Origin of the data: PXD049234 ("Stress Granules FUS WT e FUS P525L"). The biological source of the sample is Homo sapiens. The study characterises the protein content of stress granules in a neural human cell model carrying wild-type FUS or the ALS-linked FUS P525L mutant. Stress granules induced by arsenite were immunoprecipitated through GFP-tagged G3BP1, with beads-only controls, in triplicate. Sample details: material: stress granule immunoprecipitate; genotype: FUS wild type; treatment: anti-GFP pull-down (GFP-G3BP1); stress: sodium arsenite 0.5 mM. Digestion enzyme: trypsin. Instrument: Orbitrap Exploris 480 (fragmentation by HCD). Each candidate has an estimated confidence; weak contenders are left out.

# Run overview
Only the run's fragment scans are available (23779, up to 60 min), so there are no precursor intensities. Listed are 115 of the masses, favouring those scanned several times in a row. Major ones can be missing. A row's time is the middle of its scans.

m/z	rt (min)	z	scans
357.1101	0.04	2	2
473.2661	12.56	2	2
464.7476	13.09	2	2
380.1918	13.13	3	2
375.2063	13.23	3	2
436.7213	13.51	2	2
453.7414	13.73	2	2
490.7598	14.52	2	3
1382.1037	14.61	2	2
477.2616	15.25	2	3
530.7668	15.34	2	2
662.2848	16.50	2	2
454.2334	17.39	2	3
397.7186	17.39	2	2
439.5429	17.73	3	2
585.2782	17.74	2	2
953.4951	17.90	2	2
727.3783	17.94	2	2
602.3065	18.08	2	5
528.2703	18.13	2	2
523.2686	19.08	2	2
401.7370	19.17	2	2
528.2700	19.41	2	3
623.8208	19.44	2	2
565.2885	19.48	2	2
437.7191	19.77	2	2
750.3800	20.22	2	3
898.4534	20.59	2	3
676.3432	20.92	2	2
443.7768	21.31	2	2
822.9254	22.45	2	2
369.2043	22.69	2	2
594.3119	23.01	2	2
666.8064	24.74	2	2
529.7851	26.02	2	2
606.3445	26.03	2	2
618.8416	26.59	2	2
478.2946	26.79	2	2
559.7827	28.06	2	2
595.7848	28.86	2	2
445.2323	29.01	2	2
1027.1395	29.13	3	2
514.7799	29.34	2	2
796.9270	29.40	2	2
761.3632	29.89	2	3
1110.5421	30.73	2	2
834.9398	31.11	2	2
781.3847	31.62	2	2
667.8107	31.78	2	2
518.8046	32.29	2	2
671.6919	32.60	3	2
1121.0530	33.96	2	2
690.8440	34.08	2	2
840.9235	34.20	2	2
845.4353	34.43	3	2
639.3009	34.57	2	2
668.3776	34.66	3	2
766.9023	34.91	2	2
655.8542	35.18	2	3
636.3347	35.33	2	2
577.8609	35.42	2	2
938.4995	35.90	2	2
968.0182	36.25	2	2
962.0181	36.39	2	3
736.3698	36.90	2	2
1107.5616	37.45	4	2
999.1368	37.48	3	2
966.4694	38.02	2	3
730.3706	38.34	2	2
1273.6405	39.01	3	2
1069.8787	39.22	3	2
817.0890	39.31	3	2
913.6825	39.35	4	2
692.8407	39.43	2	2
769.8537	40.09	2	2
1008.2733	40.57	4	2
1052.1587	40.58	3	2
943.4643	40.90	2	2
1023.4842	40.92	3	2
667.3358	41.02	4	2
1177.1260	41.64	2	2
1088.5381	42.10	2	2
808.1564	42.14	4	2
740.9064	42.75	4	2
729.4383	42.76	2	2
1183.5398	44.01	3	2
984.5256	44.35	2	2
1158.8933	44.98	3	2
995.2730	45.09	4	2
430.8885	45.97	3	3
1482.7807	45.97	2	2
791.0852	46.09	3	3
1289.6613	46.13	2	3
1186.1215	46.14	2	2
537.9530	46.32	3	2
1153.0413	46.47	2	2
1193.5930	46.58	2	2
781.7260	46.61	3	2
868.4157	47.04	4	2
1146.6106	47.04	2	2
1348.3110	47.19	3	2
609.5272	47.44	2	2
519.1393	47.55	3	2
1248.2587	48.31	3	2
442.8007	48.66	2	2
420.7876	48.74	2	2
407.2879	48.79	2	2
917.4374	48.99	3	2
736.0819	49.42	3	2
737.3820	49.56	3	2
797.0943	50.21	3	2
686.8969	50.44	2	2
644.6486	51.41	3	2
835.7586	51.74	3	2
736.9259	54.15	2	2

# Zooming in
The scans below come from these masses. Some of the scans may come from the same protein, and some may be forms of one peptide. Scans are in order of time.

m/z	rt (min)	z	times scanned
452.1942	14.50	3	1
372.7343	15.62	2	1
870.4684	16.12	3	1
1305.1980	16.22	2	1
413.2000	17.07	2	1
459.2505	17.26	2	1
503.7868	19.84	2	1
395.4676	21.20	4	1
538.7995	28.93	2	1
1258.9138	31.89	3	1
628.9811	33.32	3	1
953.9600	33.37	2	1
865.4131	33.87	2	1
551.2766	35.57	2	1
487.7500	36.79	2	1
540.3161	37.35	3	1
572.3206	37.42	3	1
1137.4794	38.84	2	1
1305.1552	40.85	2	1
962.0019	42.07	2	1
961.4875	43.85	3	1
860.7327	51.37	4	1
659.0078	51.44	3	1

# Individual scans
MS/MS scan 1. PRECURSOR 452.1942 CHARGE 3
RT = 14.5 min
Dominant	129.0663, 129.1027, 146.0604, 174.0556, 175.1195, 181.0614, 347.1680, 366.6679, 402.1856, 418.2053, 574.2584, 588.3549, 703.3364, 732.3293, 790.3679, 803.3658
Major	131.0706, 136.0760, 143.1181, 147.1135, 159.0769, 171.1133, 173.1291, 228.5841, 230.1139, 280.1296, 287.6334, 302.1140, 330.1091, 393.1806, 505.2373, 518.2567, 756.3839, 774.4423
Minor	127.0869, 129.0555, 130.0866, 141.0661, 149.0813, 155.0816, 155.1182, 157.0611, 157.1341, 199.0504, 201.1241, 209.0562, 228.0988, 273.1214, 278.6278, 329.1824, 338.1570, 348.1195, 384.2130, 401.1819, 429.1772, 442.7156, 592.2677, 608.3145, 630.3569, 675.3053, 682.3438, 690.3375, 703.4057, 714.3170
Ranked matches: unassigned

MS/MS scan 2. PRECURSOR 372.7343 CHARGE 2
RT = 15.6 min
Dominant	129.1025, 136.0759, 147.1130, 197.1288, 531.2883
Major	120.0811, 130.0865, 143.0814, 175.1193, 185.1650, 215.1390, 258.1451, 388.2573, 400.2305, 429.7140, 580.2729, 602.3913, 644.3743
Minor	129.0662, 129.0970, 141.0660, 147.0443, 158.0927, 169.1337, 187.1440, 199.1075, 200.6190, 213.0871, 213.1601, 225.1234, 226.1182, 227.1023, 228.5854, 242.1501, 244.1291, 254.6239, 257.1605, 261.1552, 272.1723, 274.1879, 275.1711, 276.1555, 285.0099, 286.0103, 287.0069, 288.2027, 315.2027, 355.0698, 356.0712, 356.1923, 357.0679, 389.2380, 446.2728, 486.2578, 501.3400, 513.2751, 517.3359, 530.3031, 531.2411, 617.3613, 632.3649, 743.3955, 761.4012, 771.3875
Ranked matches:
- AATIIQK (confident)
Source protein: Unconventional myosin-Va (MYO5A, Q9Y4I1)
Ions assigned:
147.1130 y1+
275.1711 y2+
388.2573 y3+
501.3400 y4+
602.3913 y5+
143.0814 b2+
244.1291 b3+
129.1025 y1-H2O+
130.0865 y1-NH3+
257.1605 y2-H2O+
258.1451 y2-NH3+
226.1182 b3-H2O+

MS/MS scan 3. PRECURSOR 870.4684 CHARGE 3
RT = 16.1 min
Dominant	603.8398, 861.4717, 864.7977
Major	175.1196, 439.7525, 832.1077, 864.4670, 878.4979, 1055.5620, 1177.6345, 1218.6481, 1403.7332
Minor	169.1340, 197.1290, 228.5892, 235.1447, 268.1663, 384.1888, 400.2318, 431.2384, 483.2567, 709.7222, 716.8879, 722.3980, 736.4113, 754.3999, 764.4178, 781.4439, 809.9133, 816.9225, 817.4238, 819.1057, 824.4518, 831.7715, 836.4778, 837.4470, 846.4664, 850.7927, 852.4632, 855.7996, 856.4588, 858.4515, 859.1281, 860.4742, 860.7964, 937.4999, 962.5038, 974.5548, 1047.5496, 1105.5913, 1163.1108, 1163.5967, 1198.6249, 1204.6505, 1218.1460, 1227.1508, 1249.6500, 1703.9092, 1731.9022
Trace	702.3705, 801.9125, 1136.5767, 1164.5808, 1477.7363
Ranked matches:
- VPASQPRPESKPESQIPPQRPQR (confident)
Source protein: Ras GTPase-activating protein-binding protein 1 (G3BP1, Q13283)
Ions assigned:
175.1196 y1+
400.2318 y3+
781.4439 y6+
878.4979 y7+
439.7525 y7++
603.8398 y10++
716.8879 y12++
824.4518 y14++
937.4999 y16++
837.4470 y22+++
197.1290 b2+
268.1663 b3+
483.2567 b5+
736.4113 b7+
962.5038 b9+
1177.6345 b11+
1403.7332 b13+
702.3705 b13++
809.9133 b15++
1731.9022 b16+
1105.5913 b20++
1218.1460 b22++
764.4178 y6-NH3+
861.4717 y7-NH3+
431.2384 y7-NH3++
974.5548 y8-NH3+
1055.5620 y18-NH3++
1163.1108 y20-NH3++
1198.6249 y21-NH3++
169.1340 a2+
1703.9092 a16+
864.4670 prec-H2O+++
864.7977 prec-NH3+++
384.1888 int. PASQ
1218.6481 b22++ M+1

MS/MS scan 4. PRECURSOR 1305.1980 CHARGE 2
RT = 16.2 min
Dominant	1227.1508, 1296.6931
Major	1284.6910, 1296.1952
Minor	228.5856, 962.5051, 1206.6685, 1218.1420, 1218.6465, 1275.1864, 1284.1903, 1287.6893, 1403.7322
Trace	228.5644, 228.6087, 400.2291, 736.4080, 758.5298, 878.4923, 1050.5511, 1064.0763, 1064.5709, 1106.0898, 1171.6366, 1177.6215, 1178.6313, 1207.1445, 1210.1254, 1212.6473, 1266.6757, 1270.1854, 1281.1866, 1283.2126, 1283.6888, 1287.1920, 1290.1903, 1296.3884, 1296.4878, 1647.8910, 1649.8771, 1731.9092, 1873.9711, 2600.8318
The same neutral mass as scan 3, at another charge and at about the same time. Shared peaks include that scan's b7+, b9+, b11+, b13+, b16+, b22++, y3+ and y7+.
Ranked matches:
- VPASQPRPESKPESQIPPQRPQR (probable)
Source protein: Ras GTPase-activating protein-binding protein 1 (G3BP1, Q13283)
Ions assigned:
400.2291 y3+
878.4923 y7+
1206.6685 y10+
1647.8910 y14+
1873.9711 y16+
1064.0763 y18++
1171.6366 y20++
1207.1445 y21++
736.4080 b7+
962.5051 b9+
1177.6215 b11+
1403.7322 b13+
1731.9092 b16+
1218.1420 b22++
1296.1952 prec-H2O++
1296.6931 prec-NH3++
1064.5709 y18++ M+1
1218.6465 b22++ M+1

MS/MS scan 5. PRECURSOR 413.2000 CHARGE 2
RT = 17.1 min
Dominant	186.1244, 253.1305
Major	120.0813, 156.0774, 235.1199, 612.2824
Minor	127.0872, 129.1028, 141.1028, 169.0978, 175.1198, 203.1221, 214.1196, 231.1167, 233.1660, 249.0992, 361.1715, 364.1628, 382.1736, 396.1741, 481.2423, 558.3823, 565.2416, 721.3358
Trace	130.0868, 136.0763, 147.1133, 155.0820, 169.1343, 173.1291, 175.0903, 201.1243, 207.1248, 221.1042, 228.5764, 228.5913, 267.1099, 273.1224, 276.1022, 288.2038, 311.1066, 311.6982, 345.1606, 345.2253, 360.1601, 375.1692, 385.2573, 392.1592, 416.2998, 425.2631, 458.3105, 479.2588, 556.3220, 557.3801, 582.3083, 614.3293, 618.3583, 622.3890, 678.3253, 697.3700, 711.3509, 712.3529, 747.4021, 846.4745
Ranked matches:
- NVMVEPH (confident)
Source protein: rRNA 2'-O-methyltransferase fibrillarin (FBL, P22087)
Ions assigned:
156.0774 y1+
253.1305 y2+
382.1736 y3+
481.2423 y4+
612.2824 y5+
711.3509 y6+
214.1196 b2+
345.1606 b3+
235.1199 y2-H2O+
364.1628 y3-H2O+
186.1244 a2+
203.1221 int. VM-CO
231.1167 int. VM
360.1601 int. MVE

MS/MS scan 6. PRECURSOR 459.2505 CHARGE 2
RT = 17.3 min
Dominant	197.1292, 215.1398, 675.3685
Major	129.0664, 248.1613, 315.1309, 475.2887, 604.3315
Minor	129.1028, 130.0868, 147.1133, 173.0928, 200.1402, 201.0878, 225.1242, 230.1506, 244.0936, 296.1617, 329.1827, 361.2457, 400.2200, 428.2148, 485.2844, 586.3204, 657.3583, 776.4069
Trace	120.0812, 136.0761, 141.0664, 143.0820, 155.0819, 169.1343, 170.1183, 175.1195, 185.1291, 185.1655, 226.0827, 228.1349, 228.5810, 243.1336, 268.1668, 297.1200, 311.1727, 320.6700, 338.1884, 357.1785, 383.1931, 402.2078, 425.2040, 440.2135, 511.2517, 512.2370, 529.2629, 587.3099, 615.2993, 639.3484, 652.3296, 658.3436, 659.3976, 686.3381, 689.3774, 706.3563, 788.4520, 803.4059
Ranked matches:
- EIAENITK (confident)
Source protein: Arginine--tRNA ligase, cytoplasmic (RARS1, P54136)
Ions assigned:
147.1133 y1+
248.1613 y2+
361.2457 y3+
475.2887 y4+
604.3315 y5+
675.3685 y6+
338.1884 y6++
788.4520 y7+
243.1336 b2+
129.1028 y1-H2O+
130.0868 y1-NH3+
230.1506 y2-H2O+
586.3204 y5-H2O+
587.3099 y5-NH3+
657.3583 y6-H2O+
658.3436 y6-NH3+
329.1827 y6-H2O++
225.1242 b2-H2O+
296.1617 b3-H2O+
425.2040 b4-H2O+
652.3296 b6-H2O+
215.1398 a2+
173.0928 int. AE-CO
185.1291 int. IA
200.1402 int. NI-CO
201.0878 int. AE
226.0827 int. EN-H2O
228.1349 int. NI
244.0936 int. EN
297.1200 int. AEN-H2O
315.1309 int. AEN
357.1785 int. ENI
428.2148 int. IAEN

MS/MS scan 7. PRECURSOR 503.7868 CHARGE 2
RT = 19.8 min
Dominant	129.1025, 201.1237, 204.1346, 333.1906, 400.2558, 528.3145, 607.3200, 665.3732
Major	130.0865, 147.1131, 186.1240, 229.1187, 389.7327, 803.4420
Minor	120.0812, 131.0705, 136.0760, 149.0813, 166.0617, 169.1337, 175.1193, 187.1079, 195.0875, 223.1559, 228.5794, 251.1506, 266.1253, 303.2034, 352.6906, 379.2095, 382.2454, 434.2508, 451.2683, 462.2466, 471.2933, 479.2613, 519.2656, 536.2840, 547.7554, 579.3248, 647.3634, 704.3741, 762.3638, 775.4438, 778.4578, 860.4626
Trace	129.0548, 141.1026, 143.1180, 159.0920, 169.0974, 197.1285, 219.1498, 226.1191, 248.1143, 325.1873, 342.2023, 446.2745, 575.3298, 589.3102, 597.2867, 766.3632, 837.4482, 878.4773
Ranked matches:
- DLIHGAPVGK (confident)
Source protein: Structural maintenance of chromosomes protein 1A (SMC1A, Q14683)
Ions assigned:
147.1131 y1+
204.1346 y2+
303.2034 y3+
400.2558 y4+
471.2933 y5+
528.3145 y6+
665.3732 y7+
333.1906 y7++
778.4578 y8+
389.7327 y8++
446.2745 y9++
229.1187 b2+
342.2023 b3+
479.2613 b4+
536.2840 b5+
607.3200 b6+
704.3741 b7+
352.6906 b7++
803.4420 b8+
860.4626 b9+
129.1025 y1-H2O+
130.0865 y1-NH3+
186.1240 y2-H2O+
187.1079 y2-NH3+
382.2454 y4-H2O+
589.3102 b6-H2O+
201.1237 a2+
451.2683 a4+
579.3248 a6+
775.4438 a8+
141.1026 int. AP-CO
169.0974 int. AP
169.1337 int. PV-CO
195.0875 int. HG
197.1285 int. PV
223.1559 int. IH-CO
226.1191 int. GAP
251.1506 int. IH
266.1253 int. HGA
325.1873 int. GAPV
379.2095 int. IHGA

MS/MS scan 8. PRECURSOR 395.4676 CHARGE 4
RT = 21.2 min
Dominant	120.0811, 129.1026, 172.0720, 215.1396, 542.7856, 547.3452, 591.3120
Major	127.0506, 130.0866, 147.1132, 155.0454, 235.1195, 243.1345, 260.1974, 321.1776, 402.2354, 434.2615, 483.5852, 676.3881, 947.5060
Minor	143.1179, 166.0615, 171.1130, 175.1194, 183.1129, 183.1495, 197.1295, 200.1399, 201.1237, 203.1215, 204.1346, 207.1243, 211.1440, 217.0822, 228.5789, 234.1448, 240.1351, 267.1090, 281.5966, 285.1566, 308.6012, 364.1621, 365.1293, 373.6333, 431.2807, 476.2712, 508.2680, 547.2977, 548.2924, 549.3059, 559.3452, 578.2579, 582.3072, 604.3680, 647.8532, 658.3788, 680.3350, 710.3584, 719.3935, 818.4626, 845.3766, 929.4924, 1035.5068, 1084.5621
Ranked matches:
- IGNLPHEVDKSELK (confident)
Source protein: Ras GTPase-activating protein-binding protein 1 (G3BP1, Q13283)
Ions assigned:
147.1132 y1+
260.1974 y2+
476.2712 y4+
604.3680 y5+
719.3935 y6+
818.4626 y7+
947.5060 y8+
1084.5621 y9+
542.7856 y9++
591.3120 y10++
647.8532 y11++
171.1130 b2+
285.1566 b3+
129.1026 y1-H2O+
130.0866 y1-NH3+
929.4924 y8-H2O+
582.3072 y10-H2O++
143.1179 a2+
364.1621 int. PHE
578.2579 int. PHEVD

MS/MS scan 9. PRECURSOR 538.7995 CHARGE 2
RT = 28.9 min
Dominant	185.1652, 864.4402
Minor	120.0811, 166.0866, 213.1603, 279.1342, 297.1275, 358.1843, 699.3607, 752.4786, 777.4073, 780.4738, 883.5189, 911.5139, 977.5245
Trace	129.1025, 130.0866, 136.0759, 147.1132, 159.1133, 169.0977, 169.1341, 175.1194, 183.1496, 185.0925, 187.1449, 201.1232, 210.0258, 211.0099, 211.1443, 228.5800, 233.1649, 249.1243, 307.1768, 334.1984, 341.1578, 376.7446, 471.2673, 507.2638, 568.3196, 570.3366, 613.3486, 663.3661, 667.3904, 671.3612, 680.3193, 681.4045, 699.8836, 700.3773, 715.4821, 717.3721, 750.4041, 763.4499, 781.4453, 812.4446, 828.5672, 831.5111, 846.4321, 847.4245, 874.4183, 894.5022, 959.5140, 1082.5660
Ranked matches:
- VLSNRPIMF (confident)
Source protein: Ras GTPase-activating protein-binding protein 1 (G3BP1, Q13283)
Ions assigned:
166.0866 y1+
297.1275 y2+
507.2638 y4+
663.3661 y5+
777.4073 y6+
864.4402 y7+
977.5245 y8+
213.1603 b2+
570.3366 b5+
667.3904 b6+
334.1984 b6++
780.4738 b7+
911.5139 b8+
846.4321 y7-H2O+
959.5140 y8-H2O+
763.4499 b7-NH3+
185.1652 a2+
752.4786 a7+
883.5189 a8+
183.1496 int. PI-CO
201.1232 int. LS
211.1443 int. PI
358.1843 int. SNR
471.2673 int. LSNR
120.0811 F immonium

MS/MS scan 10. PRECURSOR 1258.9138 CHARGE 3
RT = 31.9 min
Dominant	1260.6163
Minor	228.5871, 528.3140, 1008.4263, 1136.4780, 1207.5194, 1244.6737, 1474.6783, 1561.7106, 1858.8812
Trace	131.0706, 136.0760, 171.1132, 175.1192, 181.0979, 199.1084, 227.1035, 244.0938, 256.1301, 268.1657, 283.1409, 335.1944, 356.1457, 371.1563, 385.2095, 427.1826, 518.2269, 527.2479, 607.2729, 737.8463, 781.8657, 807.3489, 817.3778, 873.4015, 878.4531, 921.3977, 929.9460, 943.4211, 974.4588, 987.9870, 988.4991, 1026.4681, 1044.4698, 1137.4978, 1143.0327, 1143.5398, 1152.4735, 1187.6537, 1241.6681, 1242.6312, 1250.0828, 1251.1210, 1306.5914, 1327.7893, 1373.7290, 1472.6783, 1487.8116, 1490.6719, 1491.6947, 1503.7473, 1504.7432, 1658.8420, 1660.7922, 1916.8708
Ranked matches:
- GSPEFPAQETPTTFPEEAPTVSPAVAQSNSSEEEAR (probable)
Source protein: Protein PRRC2B (PRRC2B, Q5JSZ5)
Ions assigned:
175.1192 y1+
807.3489 y7+
921.3977 y8+
1008.4263 y9+
1136.4780 y10+
1207.5194 y11+
1306.5914 y12+
1474.6783 y14+
737.8463 y14++
1561.7106 y15+
1660.7922 y16+
1858.8812 y18+
929.9460 y18++
1143.0327 y22++
371.1563 b4+
518.2269 b5+
943.4211 b9+
1044.4698 b10+
1490.6719 b14+
1916.8708 b18+
1026.4681 b10-H2O+
1472.6783 b14-H2O+
256.1301 int. SPA
268.1657 int. PAV
356.1457 int. PEE
385.2095 int. PTVS
427.1826 int. PEEA
527.2479 int. PAQET
1143.5398 y22++ M+1

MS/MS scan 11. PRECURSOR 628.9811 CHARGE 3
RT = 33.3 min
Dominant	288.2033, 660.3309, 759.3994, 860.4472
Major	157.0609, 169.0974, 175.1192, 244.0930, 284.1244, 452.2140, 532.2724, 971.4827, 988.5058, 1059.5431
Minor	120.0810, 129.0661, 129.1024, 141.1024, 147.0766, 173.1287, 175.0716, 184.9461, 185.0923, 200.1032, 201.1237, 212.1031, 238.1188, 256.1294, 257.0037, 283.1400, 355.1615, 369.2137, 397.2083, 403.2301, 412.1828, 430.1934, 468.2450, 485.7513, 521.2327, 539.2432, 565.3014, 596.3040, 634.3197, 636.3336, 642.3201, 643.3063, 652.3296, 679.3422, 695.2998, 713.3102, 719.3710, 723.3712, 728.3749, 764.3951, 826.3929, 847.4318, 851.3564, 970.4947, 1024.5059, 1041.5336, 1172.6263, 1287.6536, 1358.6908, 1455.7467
Ranked matches:
- SSSPAPADIAQTVQEDLR (confident)
Source protein: Ras GTPase-activating protein-binding protein 1 (G3BP1, Q13283)
Ions assigned:
175.1192 y1+
288.2033 y2+
403.2301 y3+
532.2724 y4+
660.3309 y5+
759.3994 y6+
860.4472 y7+
988.5058 y8+
1059.5431 y9+
1172.6263 y10+
1287.6536 y11+
1358.6908 y12+
1455.7467 y13+
728.3749 y13++
175.0716 b2+
430.1934 b5+
713.3102 b8+
826.3929 b9+
642.3201 y5-H2O+
643.3063 y5-NH3+
970.4947 y8-H2O+
971.4827 y8-NH3+
485.7513 y8-H2O++
1041.5336 y9-H2O+
719.3710 y13-H2O++
157.0609 b2-H2O+
244.0930 b3-H2O+
412.1828 b5-H2O+
695.2998 b8-H2O+
147.0766 a2+
141.1024 int. PA-CO
169.0974 int. PA
173.1287 int. TV-CO
185.0923 int. SP
200.1032 int. AQ
201.1237 int. TV
238.1188 int. SPA-H2O
256.1294 int. SPA
284.1244 int. PAD
355.1615 int. APAD
397.2083 int. PADI
452.2140 int. PAPAD
468.2450 int. PADIA
565.3014 int. PAPADI
596.3040 int. PADIAQ

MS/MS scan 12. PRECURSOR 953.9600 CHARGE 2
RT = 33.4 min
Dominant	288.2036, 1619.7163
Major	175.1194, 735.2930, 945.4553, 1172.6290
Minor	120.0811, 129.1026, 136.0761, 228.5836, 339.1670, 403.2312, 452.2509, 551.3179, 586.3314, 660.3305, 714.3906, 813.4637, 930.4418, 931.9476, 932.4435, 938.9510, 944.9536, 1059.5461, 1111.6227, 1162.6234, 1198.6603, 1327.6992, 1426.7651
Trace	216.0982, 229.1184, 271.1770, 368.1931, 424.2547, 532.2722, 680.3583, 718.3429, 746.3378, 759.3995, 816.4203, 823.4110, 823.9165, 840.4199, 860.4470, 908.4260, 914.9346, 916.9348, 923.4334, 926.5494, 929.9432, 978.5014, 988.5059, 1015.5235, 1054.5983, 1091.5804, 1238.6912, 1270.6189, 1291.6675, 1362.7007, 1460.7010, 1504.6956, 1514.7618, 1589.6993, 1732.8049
Compared with scan 11, this peptide measures about 21.98 Da heavier. Recurring here: scan 11's y3+, y4+, y5+, y6+, y7+, y8+, y9+ and y10+. Shifted by that mass: that scan's b8+ to 735.2930.
Ranked matches:
- SSSPAPADIAQTVQEDLR and a sodium ion in place of a proton (+21.982 Da), position not fixed by the fragments (probable)
Source protein: Ras GTPase-activating protein-binding protein 1 (G3BP1, Q13283)
Ions assigned:
175.1194 y1+
288.2036 y2+
403.2312 y3+
532.2722 y4+
660.3305 y5+
759.3995 y6+
860.4470 y7+
988.5059 y8+
1059.5461 y9+
1172.6290 y10+
823.4110 y15++
735.2930 b8+
1504.6956 b15+
1619.7163 b16+
1732.8049 b17+
271.1770 y2-NH3+
1460.7010 y13-NH3+
944.9536 prec-H2O++
945.4553 prec-NH3++
229.1184 int. DL
823.9165 y15++ M+1

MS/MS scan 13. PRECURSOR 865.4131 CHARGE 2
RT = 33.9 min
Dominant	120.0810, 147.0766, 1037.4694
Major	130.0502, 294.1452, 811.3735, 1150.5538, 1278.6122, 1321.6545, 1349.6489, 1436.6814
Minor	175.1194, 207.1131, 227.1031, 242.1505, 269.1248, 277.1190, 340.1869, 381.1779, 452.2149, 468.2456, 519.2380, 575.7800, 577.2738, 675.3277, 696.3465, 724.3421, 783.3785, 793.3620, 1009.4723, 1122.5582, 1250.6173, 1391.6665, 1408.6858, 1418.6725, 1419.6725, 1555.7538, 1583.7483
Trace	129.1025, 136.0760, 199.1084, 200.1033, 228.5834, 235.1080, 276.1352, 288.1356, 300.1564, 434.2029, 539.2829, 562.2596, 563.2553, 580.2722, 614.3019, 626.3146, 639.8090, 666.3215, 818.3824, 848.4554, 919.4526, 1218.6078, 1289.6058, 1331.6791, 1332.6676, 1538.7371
Ranked matches:
- RFGSEFSPELQASFQ (confident)
Source protein: Hemoglobin fetal subunit beta (P02081, Bos taurus) (or a close relative), a common contaminant
Ions assigned:
147.0766 y1+
294.1452 y2+
381.1779 y3+
452.2149 y4+
580.2722 y5+
919.4526 y8+
577.2738 b5+
724.3421 b6+
811.3735 b7+
1037.4694 b9+
519.2380 b9++
1150.5538 b10+
575.7800 b10++
1278.6122 b11+
639.8090 b11++
1349.6489 b12+
675.3277 b12++
1436.6814 b13+
1583.7483 b14+
130.0502 y1-NH3+
276.1352 y2-H2O+
277.1190 y2-NH3+
434.2029 y4-H2O+
562.2596 y5-H2O+
793.3620 b7-H2O+
666.3215 b12-H2O++
1418.6725 b13-H2O+
783.3785 b14-H2O++
696.3465 a6+
1009.4723 a9+
1122.5582 a10+
1250.6173 a11+
1321.6545 a12+
1408.6858 a13+
1555.7538 a14+
199.1084 int. PE-CO
200.1033 int. QA
207.1131 int. FS-CO
227.1031 int. PE
235.1080 int. FS
242.1505 int. LQ
340.1869 int. PEL
468.2456 int. PELQ
539.2829 int. PELQA
626.3146 int. PELQAS
120.0810 F immonium
1419.6725 b13-H2O+ M+1

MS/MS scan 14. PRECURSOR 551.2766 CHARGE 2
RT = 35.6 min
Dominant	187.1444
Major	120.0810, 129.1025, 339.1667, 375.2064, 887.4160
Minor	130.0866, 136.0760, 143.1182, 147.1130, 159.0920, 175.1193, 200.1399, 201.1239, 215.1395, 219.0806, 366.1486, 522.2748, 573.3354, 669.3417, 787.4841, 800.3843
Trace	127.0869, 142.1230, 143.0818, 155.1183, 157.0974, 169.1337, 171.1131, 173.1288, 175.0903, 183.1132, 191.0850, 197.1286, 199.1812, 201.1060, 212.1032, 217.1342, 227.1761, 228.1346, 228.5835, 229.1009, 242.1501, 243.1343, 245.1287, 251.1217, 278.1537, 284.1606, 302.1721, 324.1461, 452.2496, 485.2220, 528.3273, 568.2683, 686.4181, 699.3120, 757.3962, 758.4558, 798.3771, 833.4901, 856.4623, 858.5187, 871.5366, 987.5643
Ranked matches:
- TLSMFFPMK (confident)
Source protein: Arf-GAP with Rho-GAP domain, ANK repeat and PH domain-containing protein 3 (ARAP3, Q8WWN8)
Ions assigned:
147.1130 y1+
278.1537 y2+
375.2064 y3+
522.2748 y4+
669.3417 y5+
800.3843 y6+
887.4160 y7+
215.1395 b2+
302.1721 b3+
129.1025 y1-H2O+
130.0866 y1-NH3+
197.1286 b2-H2O+
284.1606 b3-H2O+
187.1444 a2+
173.1288 int. LS-CO
183.1132 int. LS-H2O
191.0850 int. SM-CO
201.1060 int. PM-CO
201.1239 int. LS
217.1342 int. FP-CO
219.0806 int. SM
229.1009 int. PM
245.1287 int. FP
366.1486 int. SMF
120.0810 F immonium

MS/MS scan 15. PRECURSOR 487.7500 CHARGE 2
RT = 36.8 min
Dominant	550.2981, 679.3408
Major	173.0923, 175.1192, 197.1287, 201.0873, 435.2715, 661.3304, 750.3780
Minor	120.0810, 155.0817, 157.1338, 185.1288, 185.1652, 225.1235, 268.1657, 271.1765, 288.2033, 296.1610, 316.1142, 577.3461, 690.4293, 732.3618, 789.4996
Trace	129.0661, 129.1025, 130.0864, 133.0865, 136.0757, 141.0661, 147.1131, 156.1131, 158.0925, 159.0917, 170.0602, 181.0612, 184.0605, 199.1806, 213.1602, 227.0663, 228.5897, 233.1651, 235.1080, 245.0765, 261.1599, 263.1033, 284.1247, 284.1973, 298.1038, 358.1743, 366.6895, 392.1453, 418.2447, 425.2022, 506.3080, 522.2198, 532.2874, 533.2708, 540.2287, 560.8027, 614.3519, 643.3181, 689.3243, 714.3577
Ranked matches:
- [-17.0265]-QLAEDFLR (confident)
Source protein: Probable ATP-dependent RNA helicase DDX17 (DDX17, Q92841)
Ions assigned:
175.1192 y1+
288.2033 y2+
435.2715 y3+
550.2981 y4+
679.3408 y5+
750.3780 y6+
225.1235 b2+
296.1610 b3+
425.2022 b4+
540.2287 b5+
158.0925 y1-NH3+
271.1765 y2-NH3+
418.2447 y3-NH3+
532.2874 y4-H2O+
533.2708 y4-NH3+
661.3304 y5-H2O+
732.3618 y6-H2O+
366.6895 y6-H2O++
522.2198 b5-H2O+
197.1287 a2+
268.1657 a3+
173.0923 int. AE-CO
201.0873 int. AE
227.0663 int. ED-H2O
233.1651 int. FL-CO
235.1080 int. DF-CO
245.0765 int. ED
261.1599 int. FL
263.1033 int. DF
298.1038 int. AED-H2O
316.1142 int. AED
392.1453 int. EDF
120.0810 F immonium
Likely also present: AIVLAAIFR, charge 2, m/z 487.31; its peaks: b2+ 185.1288, b3+ 284.1973, y4+ 506.3080, y5+ 577.3461, y6+ 690.4293, y7+ 789.4996

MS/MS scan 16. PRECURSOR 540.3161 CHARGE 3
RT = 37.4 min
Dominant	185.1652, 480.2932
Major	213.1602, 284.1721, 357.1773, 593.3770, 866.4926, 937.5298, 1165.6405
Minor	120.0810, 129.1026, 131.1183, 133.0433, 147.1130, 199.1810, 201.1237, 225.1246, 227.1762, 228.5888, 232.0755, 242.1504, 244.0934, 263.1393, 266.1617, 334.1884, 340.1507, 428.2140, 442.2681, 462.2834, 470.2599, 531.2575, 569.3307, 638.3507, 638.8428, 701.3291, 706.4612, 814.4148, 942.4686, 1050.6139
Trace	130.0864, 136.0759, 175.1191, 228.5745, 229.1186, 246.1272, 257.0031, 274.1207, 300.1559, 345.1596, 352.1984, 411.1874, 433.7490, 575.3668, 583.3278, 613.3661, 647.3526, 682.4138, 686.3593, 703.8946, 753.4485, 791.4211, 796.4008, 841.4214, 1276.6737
Ranked matches:
- VIIQDIAC[+57.0215]LLPVHK (confident)
Source protein: GATOR2 complex protein WDR59 (WDR59, Q6PJI9)
Ions assigned:
147.1130 y1+
284.1721 y2+
480.2932 y4+
593.3770 y5+
706.4612 y6+
866.4926 y7+
433.7490 y7++
937.5298 y8+
1050.6139 y9+
1165.6405 y10+
583.3278 y10++
647.3526 y11++
703.8946 y12++
213.1602 b2+
569.3307 b5+
682.4138 b6+
753.4485 b7+
129.1026 y1-H2O+
130.0864 y1-NH3+
266.1617 y2-H2O+
462.2834 y4-H2O+
1276.6737 y11-NH3+
638.3507 y11-H2O++
638.8428 y11-NH3++
185.1652 a2+
199.1810 int. II-CO
201.1237 int. DI-CO
227.1762 int. II
229.1186 int. DI
232.0755 int. AC[+57.0215]
242.1504 int. IQ
244.0934 int. QD
246.1272 int. C[+57.0215]L-CO
274.1207 int. C[+57.0215]L
300.1559 int. DIA
334.1884 int. PVH
345.1596 int. IAC[+57.0215]
357.1773 int. IQD
428.2140 int. QDIA
470.2599 int. IIQD
133.0433 C(cam) immonium

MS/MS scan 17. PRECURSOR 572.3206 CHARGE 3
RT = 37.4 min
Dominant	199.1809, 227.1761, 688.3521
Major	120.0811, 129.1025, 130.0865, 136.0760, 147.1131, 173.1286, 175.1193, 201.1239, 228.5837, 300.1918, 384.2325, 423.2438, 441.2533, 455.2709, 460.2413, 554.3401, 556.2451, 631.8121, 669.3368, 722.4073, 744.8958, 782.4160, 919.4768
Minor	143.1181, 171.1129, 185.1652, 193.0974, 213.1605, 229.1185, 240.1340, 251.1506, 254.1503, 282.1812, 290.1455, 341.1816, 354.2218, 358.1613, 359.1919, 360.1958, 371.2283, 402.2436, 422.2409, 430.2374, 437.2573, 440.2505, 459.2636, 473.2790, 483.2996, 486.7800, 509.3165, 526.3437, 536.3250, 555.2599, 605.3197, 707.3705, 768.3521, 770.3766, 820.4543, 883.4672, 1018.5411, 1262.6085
Ranked matches:
- LLILDEVHLLHEDR (confident)
Source protein: Activating signal cointegrator 1 complex subunit 3 (ASCC3, Q8N3C0)
Ions assigned:
175.1193 y1+
290.1455 y2+
556.2451 y4+
669.3368 y5+
782.4160 y6+
919.4768 y7+
460.2413 y7++
1018.5411 y8+
1262.6085 y10+
631.8121 y10++
688.3521 y11++
744.8958 y12++
227.1761 b2+
199.1809 a2+
358.1613 int. LDE

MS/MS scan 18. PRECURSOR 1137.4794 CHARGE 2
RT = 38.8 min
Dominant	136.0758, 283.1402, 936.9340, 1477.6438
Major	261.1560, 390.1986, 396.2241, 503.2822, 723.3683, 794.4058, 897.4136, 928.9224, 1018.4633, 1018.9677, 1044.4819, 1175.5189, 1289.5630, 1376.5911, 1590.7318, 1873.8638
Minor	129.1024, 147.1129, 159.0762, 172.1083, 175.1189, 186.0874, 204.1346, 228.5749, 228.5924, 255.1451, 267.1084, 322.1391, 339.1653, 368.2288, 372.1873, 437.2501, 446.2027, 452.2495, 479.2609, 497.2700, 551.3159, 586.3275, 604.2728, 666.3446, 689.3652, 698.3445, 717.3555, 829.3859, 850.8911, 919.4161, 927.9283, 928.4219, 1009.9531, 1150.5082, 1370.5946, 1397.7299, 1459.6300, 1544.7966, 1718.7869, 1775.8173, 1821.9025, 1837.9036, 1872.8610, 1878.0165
Ranked matches: unidentified

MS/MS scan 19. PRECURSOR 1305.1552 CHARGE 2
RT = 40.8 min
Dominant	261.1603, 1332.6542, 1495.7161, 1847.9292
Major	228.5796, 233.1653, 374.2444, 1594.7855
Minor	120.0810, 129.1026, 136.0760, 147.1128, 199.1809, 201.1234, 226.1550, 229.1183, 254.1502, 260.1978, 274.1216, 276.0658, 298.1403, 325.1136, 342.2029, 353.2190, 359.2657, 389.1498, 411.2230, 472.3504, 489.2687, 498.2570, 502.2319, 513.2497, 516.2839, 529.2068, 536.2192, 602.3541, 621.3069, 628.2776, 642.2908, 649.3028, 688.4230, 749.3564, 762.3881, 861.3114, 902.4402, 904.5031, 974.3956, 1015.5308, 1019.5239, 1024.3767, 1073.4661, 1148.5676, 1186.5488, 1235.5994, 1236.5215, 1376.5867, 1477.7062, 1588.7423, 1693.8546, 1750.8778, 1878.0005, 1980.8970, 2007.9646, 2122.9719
Ranked matches:
- IFLIDC[+57.0215]PGVVYPSEDSETDIVLK (confident)
Source protein: Nucleolar GTP-binding protein 2 (GNL2, Q13823)
Ions assigned:
147.1128 y1+
260.1978 y2+
359.2657 y3+
472.3504 y4+
688.4230 y6+
904.5031 y8+
1019.5239 y9+
1148.5676 y10+
1235.5994 y11+
1332.6542 y12+
1495.7161 y13+
1594.7855 y14+
1693.8546 y15+
1750.8778 y16+
1847.9292 y17+
2007.9646 y18+
2122.9719 y19+
261.1603 b2+
374.2444 b3+
602.3541 b5+
762.3881 b6+
1015.5308 b9+
129.1026 y1-H2O+
1477.7062 y13-H2O+
233.1653 a2+
201.1234 int. ID-CO
229.1183 int. ID
254.1502 int. PGV
276.0658 int. DC[+57.0215]
342.2029 int. LID
353.2190 int. PGVV
389.1498 int. IDC[+57.0215]
489.2687 int. FLID
502.2319 int. LIDC[+57.0215]
516.2839 int. PGVVY
120.0810 F immonium
136.0760 Y immonium

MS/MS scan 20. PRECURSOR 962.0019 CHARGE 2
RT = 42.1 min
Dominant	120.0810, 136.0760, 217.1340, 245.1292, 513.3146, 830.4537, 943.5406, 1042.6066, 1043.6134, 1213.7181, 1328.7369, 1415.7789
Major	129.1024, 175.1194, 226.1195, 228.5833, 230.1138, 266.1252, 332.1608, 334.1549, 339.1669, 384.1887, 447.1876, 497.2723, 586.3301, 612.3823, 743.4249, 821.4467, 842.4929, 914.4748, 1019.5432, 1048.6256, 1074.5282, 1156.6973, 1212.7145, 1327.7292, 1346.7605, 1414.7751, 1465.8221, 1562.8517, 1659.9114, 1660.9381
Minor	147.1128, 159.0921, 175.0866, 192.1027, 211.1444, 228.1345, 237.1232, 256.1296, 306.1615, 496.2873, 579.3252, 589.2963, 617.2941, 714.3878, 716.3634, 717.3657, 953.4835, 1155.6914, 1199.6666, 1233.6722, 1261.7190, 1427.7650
Ranked matches:
- YTPFSN[+0.9840]GLVTVMVPQLR (confident)
Source protein: GATOR2 complex protein WDR59 (WDR59, Q6PJI9)
Ions assigned:
175.1194 y1+
513.3146 y4+
612.3823 y5+
743.4249 y6+
842.4929 y7+
943.5406 y8+
1042.6066 y9+
1155.6914 y10+
1212.7145 y11+
1414.7751 y13+
496.2873 y4-NH3+
237.1232 a2+
332.1608 int. PFS
447.1876 int. PFSN[+0.9840]
617.2941 int. PFSN[+0.9840]GL
120.0810 F immonium
136.0760 Y immonium
1043.6134 y9+ M+1
1156.6973 y10+ M+1

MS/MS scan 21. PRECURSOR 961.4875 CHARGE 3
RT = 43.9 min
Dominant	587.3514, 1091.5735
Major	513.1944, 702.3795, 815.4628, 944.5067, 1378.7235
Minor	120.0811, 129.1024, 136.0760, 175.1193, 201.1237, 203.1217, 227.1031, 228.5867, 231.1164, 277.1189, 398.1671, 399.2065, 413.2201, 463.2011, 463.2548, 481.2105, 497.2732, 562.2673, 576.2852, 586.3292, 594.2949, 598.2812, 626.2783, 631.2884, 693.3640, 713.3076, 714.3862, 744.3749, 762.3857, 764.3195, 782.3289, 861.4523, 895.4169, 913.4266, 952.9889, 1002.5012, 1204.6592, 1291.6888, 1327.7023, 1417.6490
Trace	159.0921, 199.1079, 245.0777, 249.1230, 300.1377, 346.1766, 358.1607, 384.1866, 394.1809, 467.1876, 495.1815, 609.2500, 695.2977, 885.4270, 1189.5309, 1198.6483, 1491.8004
Ranked matches:
- MVYSLVSVPEGNDISSIFELDPTTLR (confident)
Source protein: Inositol 1,4,5-trisphosphate-gated calcium channel ITPR1 (ITPR1, Q14643)
Ions assigned:
175.1193 y1+
587.3514 y5+
702.3795 y6+
815.4628 y7+
944.5067 y8+
1091.5735 y9+
1204.6592 y10+
1291.6888 y11+
1378.7235 y12+
1491.8004 y13+
1002.5012 y18++
231.1164 b2+
394.1809 b3+
481.2105 b4+
594.2949 b5+
693.3640 b6+
463.2011 b4-H2O+
576.2852 b5-H2O+
762.3857 b7-H2O+
861.4523 b8-H2O+
203.1217 a2+
199.1079 int. PT
201.1237 int. SL
227.1031 int. PE
249.1230 int. FE-CO
277.1189 int. FE
358.1607 int. ELD
398.1671 int. PEGN
463.2548 int. VYSL
513.1944 int. PEGND
626.2783 int. PEGNDI
120.0811 F immonium
136.0760 Y immonium

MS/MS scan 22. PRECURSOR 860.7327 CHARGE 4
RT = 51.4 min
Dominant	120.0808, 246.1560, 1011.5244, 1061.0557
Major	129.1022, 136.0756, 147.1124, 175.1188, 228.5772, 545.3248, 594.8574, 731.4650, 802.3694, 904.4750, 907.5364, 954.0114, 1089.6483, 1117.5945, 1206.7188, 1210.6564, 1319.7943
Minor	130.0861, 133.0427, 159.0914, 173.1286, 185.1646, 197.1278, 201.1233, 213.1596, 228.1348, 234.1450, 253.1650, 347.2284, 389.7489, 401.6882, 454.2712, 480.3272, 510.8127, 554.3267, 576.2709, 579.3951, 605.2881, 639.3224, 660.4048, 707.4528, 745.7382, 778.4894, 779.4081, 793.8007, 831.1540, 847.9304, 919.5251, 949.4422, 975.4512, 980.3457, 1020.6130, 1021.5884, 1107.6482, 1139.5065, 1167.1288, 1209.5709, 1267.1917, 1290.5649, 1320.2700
Ranked matches:
- LRPLVQAELSVLVDVLHRPELLFPENTDAR (confident)
Source protein: Inositol 1,4,5-trisphosphate-gated calcium channel ITPR1 (ITPR1, Q14643)
Ions assigned:
175.1188 y1+
246.1560 y2+
576.2709 y5+
802.3694 y7+
401.6882 y7++
949.4422 y8+
779.4081 y13++
847.9304 y14++
904.4750 y15++
954.0114 y16++
1011.5244 y17++
1061.0557 y18++
1117.5945 y19++
1167.1288 y20++
1210.6564 y21++
1267.1917 y22++
480.3272 b4+
579.3951 b5+
707.4528 b6+
778.4894 b7+
389.7489 b7++
907.5364 b8+
454.2712 b8++
1020.6130 b9+
510.8127 b9++
1107.6482 b10+
554.3267 b10++
1206.7188 b11+
1319.7943 b12+
660.4048 b12++
831.1540 b22+++
253.1650 b2-NH3+
1089.6483 b10-H2O+
545.3248 b10-H2O++
594.8574 b11-H2O++
173.1286 int. LS-CO
185.1646 int. LV-CO
201.1233 int. LS
213.1596 int. LV
228.1348 int. VQ
120.0808 F immonium

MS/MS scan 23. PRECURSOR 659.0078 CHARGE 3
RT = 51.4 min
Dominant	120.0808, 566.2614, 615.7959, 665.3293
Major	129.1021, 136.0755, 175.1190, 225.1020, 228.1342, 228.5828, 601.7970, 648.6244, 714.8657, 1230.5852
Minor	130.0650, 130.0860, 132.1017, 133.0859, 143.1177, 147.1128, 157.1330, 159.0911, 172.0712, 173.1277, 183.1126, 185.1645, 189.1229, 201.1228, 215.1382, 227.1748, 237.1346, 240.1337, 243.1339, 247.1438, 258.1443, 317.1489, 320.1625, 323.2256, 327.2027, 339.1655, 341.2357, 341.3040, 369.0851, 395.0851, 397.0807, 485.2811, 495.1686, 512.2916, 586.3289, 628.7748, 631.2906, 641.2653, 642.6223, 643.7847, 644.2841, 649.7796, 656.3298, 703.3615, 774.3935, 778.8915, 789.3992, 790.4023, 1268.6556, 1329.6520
Ranked matches:
- HVDAHATLNDGVVVQVMGL (confident)
Source protein: Ras GTPase-activating protein-binding protein 1 (G3BP1, Q13283)
Ions assigned:
132.1017 y1+
189.1229 y2+
320.1625 y3+
237.1346 b2+
631.2906 b6+
566.2614 b11++
1230.5852 b12+
615.7959 b12++
1329.6520 b13+
665.3293 b13++
714.8657 b14++
778.8915 b15++
656.3298 b13-H2O++
327.2027 int. VVQ

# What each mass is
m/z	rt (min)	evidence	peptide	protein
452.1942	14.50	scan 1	unassigned	-
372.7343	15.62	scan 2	AATIIQK	MYO5A
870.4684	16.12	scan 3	VPASQPRPESKPESQIPPQRPQR	G3BP1
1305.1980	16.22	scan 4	VPASQPRPESKPESQIPPQRPQR	G3BP1
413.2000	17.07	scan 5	NVMVEPH	FBL
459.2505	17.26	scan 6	EIAENITK	RARS1
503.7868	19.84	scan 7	DLIHGAPVGK	SMC1A
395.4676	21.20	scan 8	IGNLPHEVDKSELK	G3BP1
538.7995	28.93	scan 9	VLSNRPIMF	G3BP1
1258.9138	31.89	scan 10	GSPEFPAQETPTTFPEEAPTVSPAVAQSNSSEEEAR	PRRC2B
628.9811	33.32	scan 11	SSSPAPADIAQTVQEDLR	G3BP1
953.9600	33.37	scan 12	SSSPAPADIAQTVQEDLR + a sodium ion in place of a proton (+21.982 Da) (site open)	G3BP1
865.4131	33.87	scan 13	RFGSEFSPELQASFQ	Hemoglobin fetal subunit beta (P02081) of Bos taurus (or a close relative), a contaminant
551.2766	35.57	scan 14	TLSMFFPMK	ARAP3
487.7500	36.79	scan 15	[-17.0265]-QLAEDFLR	DDX17
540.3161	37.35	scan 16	VIIQDIAC[+57.0215]LLPVHK	WDR59
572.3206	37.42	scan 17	LLILDEVHLLHEDR	ASCC3
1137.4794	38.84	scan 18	unassigned	-
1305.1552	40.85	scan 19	IFLIDC[+57.0215]PGVVYPSEDSETDIVLK	GNL2
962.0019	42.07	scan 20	YTPFSN[+0.9840]GLVTVMVPQLR	WDR59
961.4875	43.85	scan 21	MVYSLVSVPEGNDISSIFELDPTTLR	ITPR1
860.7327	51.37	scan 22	LRPLVQAELSVLVDVLHRPELLFPENTDAR	ITPR1
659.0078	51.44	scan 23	HVDAHATLNDGVVVQVMGL	G3BP1

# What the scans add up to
- Scans 3, 4, 8, 9, 11, 12 and 23: 5 peptides of Ras GTPase-activating protein-binding protein 1 (G3BP1, Q13283). These scans cover residues 79-97, 230-247, 277-299, 344-357 and 394-402 of its 466 residues.
- Scans 16 and 20: 2 peptides of GATOR2 complex protein WDR59 (WDR59, Q6PJI9). These scans cover residues 242-258 and 647-660 of its 974 residues.
- Scans 21 and 22: 2 peptides of Inositol 1,4,5-trisphosphate-gated calcium channel ITPR1 (ITPR1, Q14643). These scans cover residues 351-376 and 1624-1653 of its 2758 residues.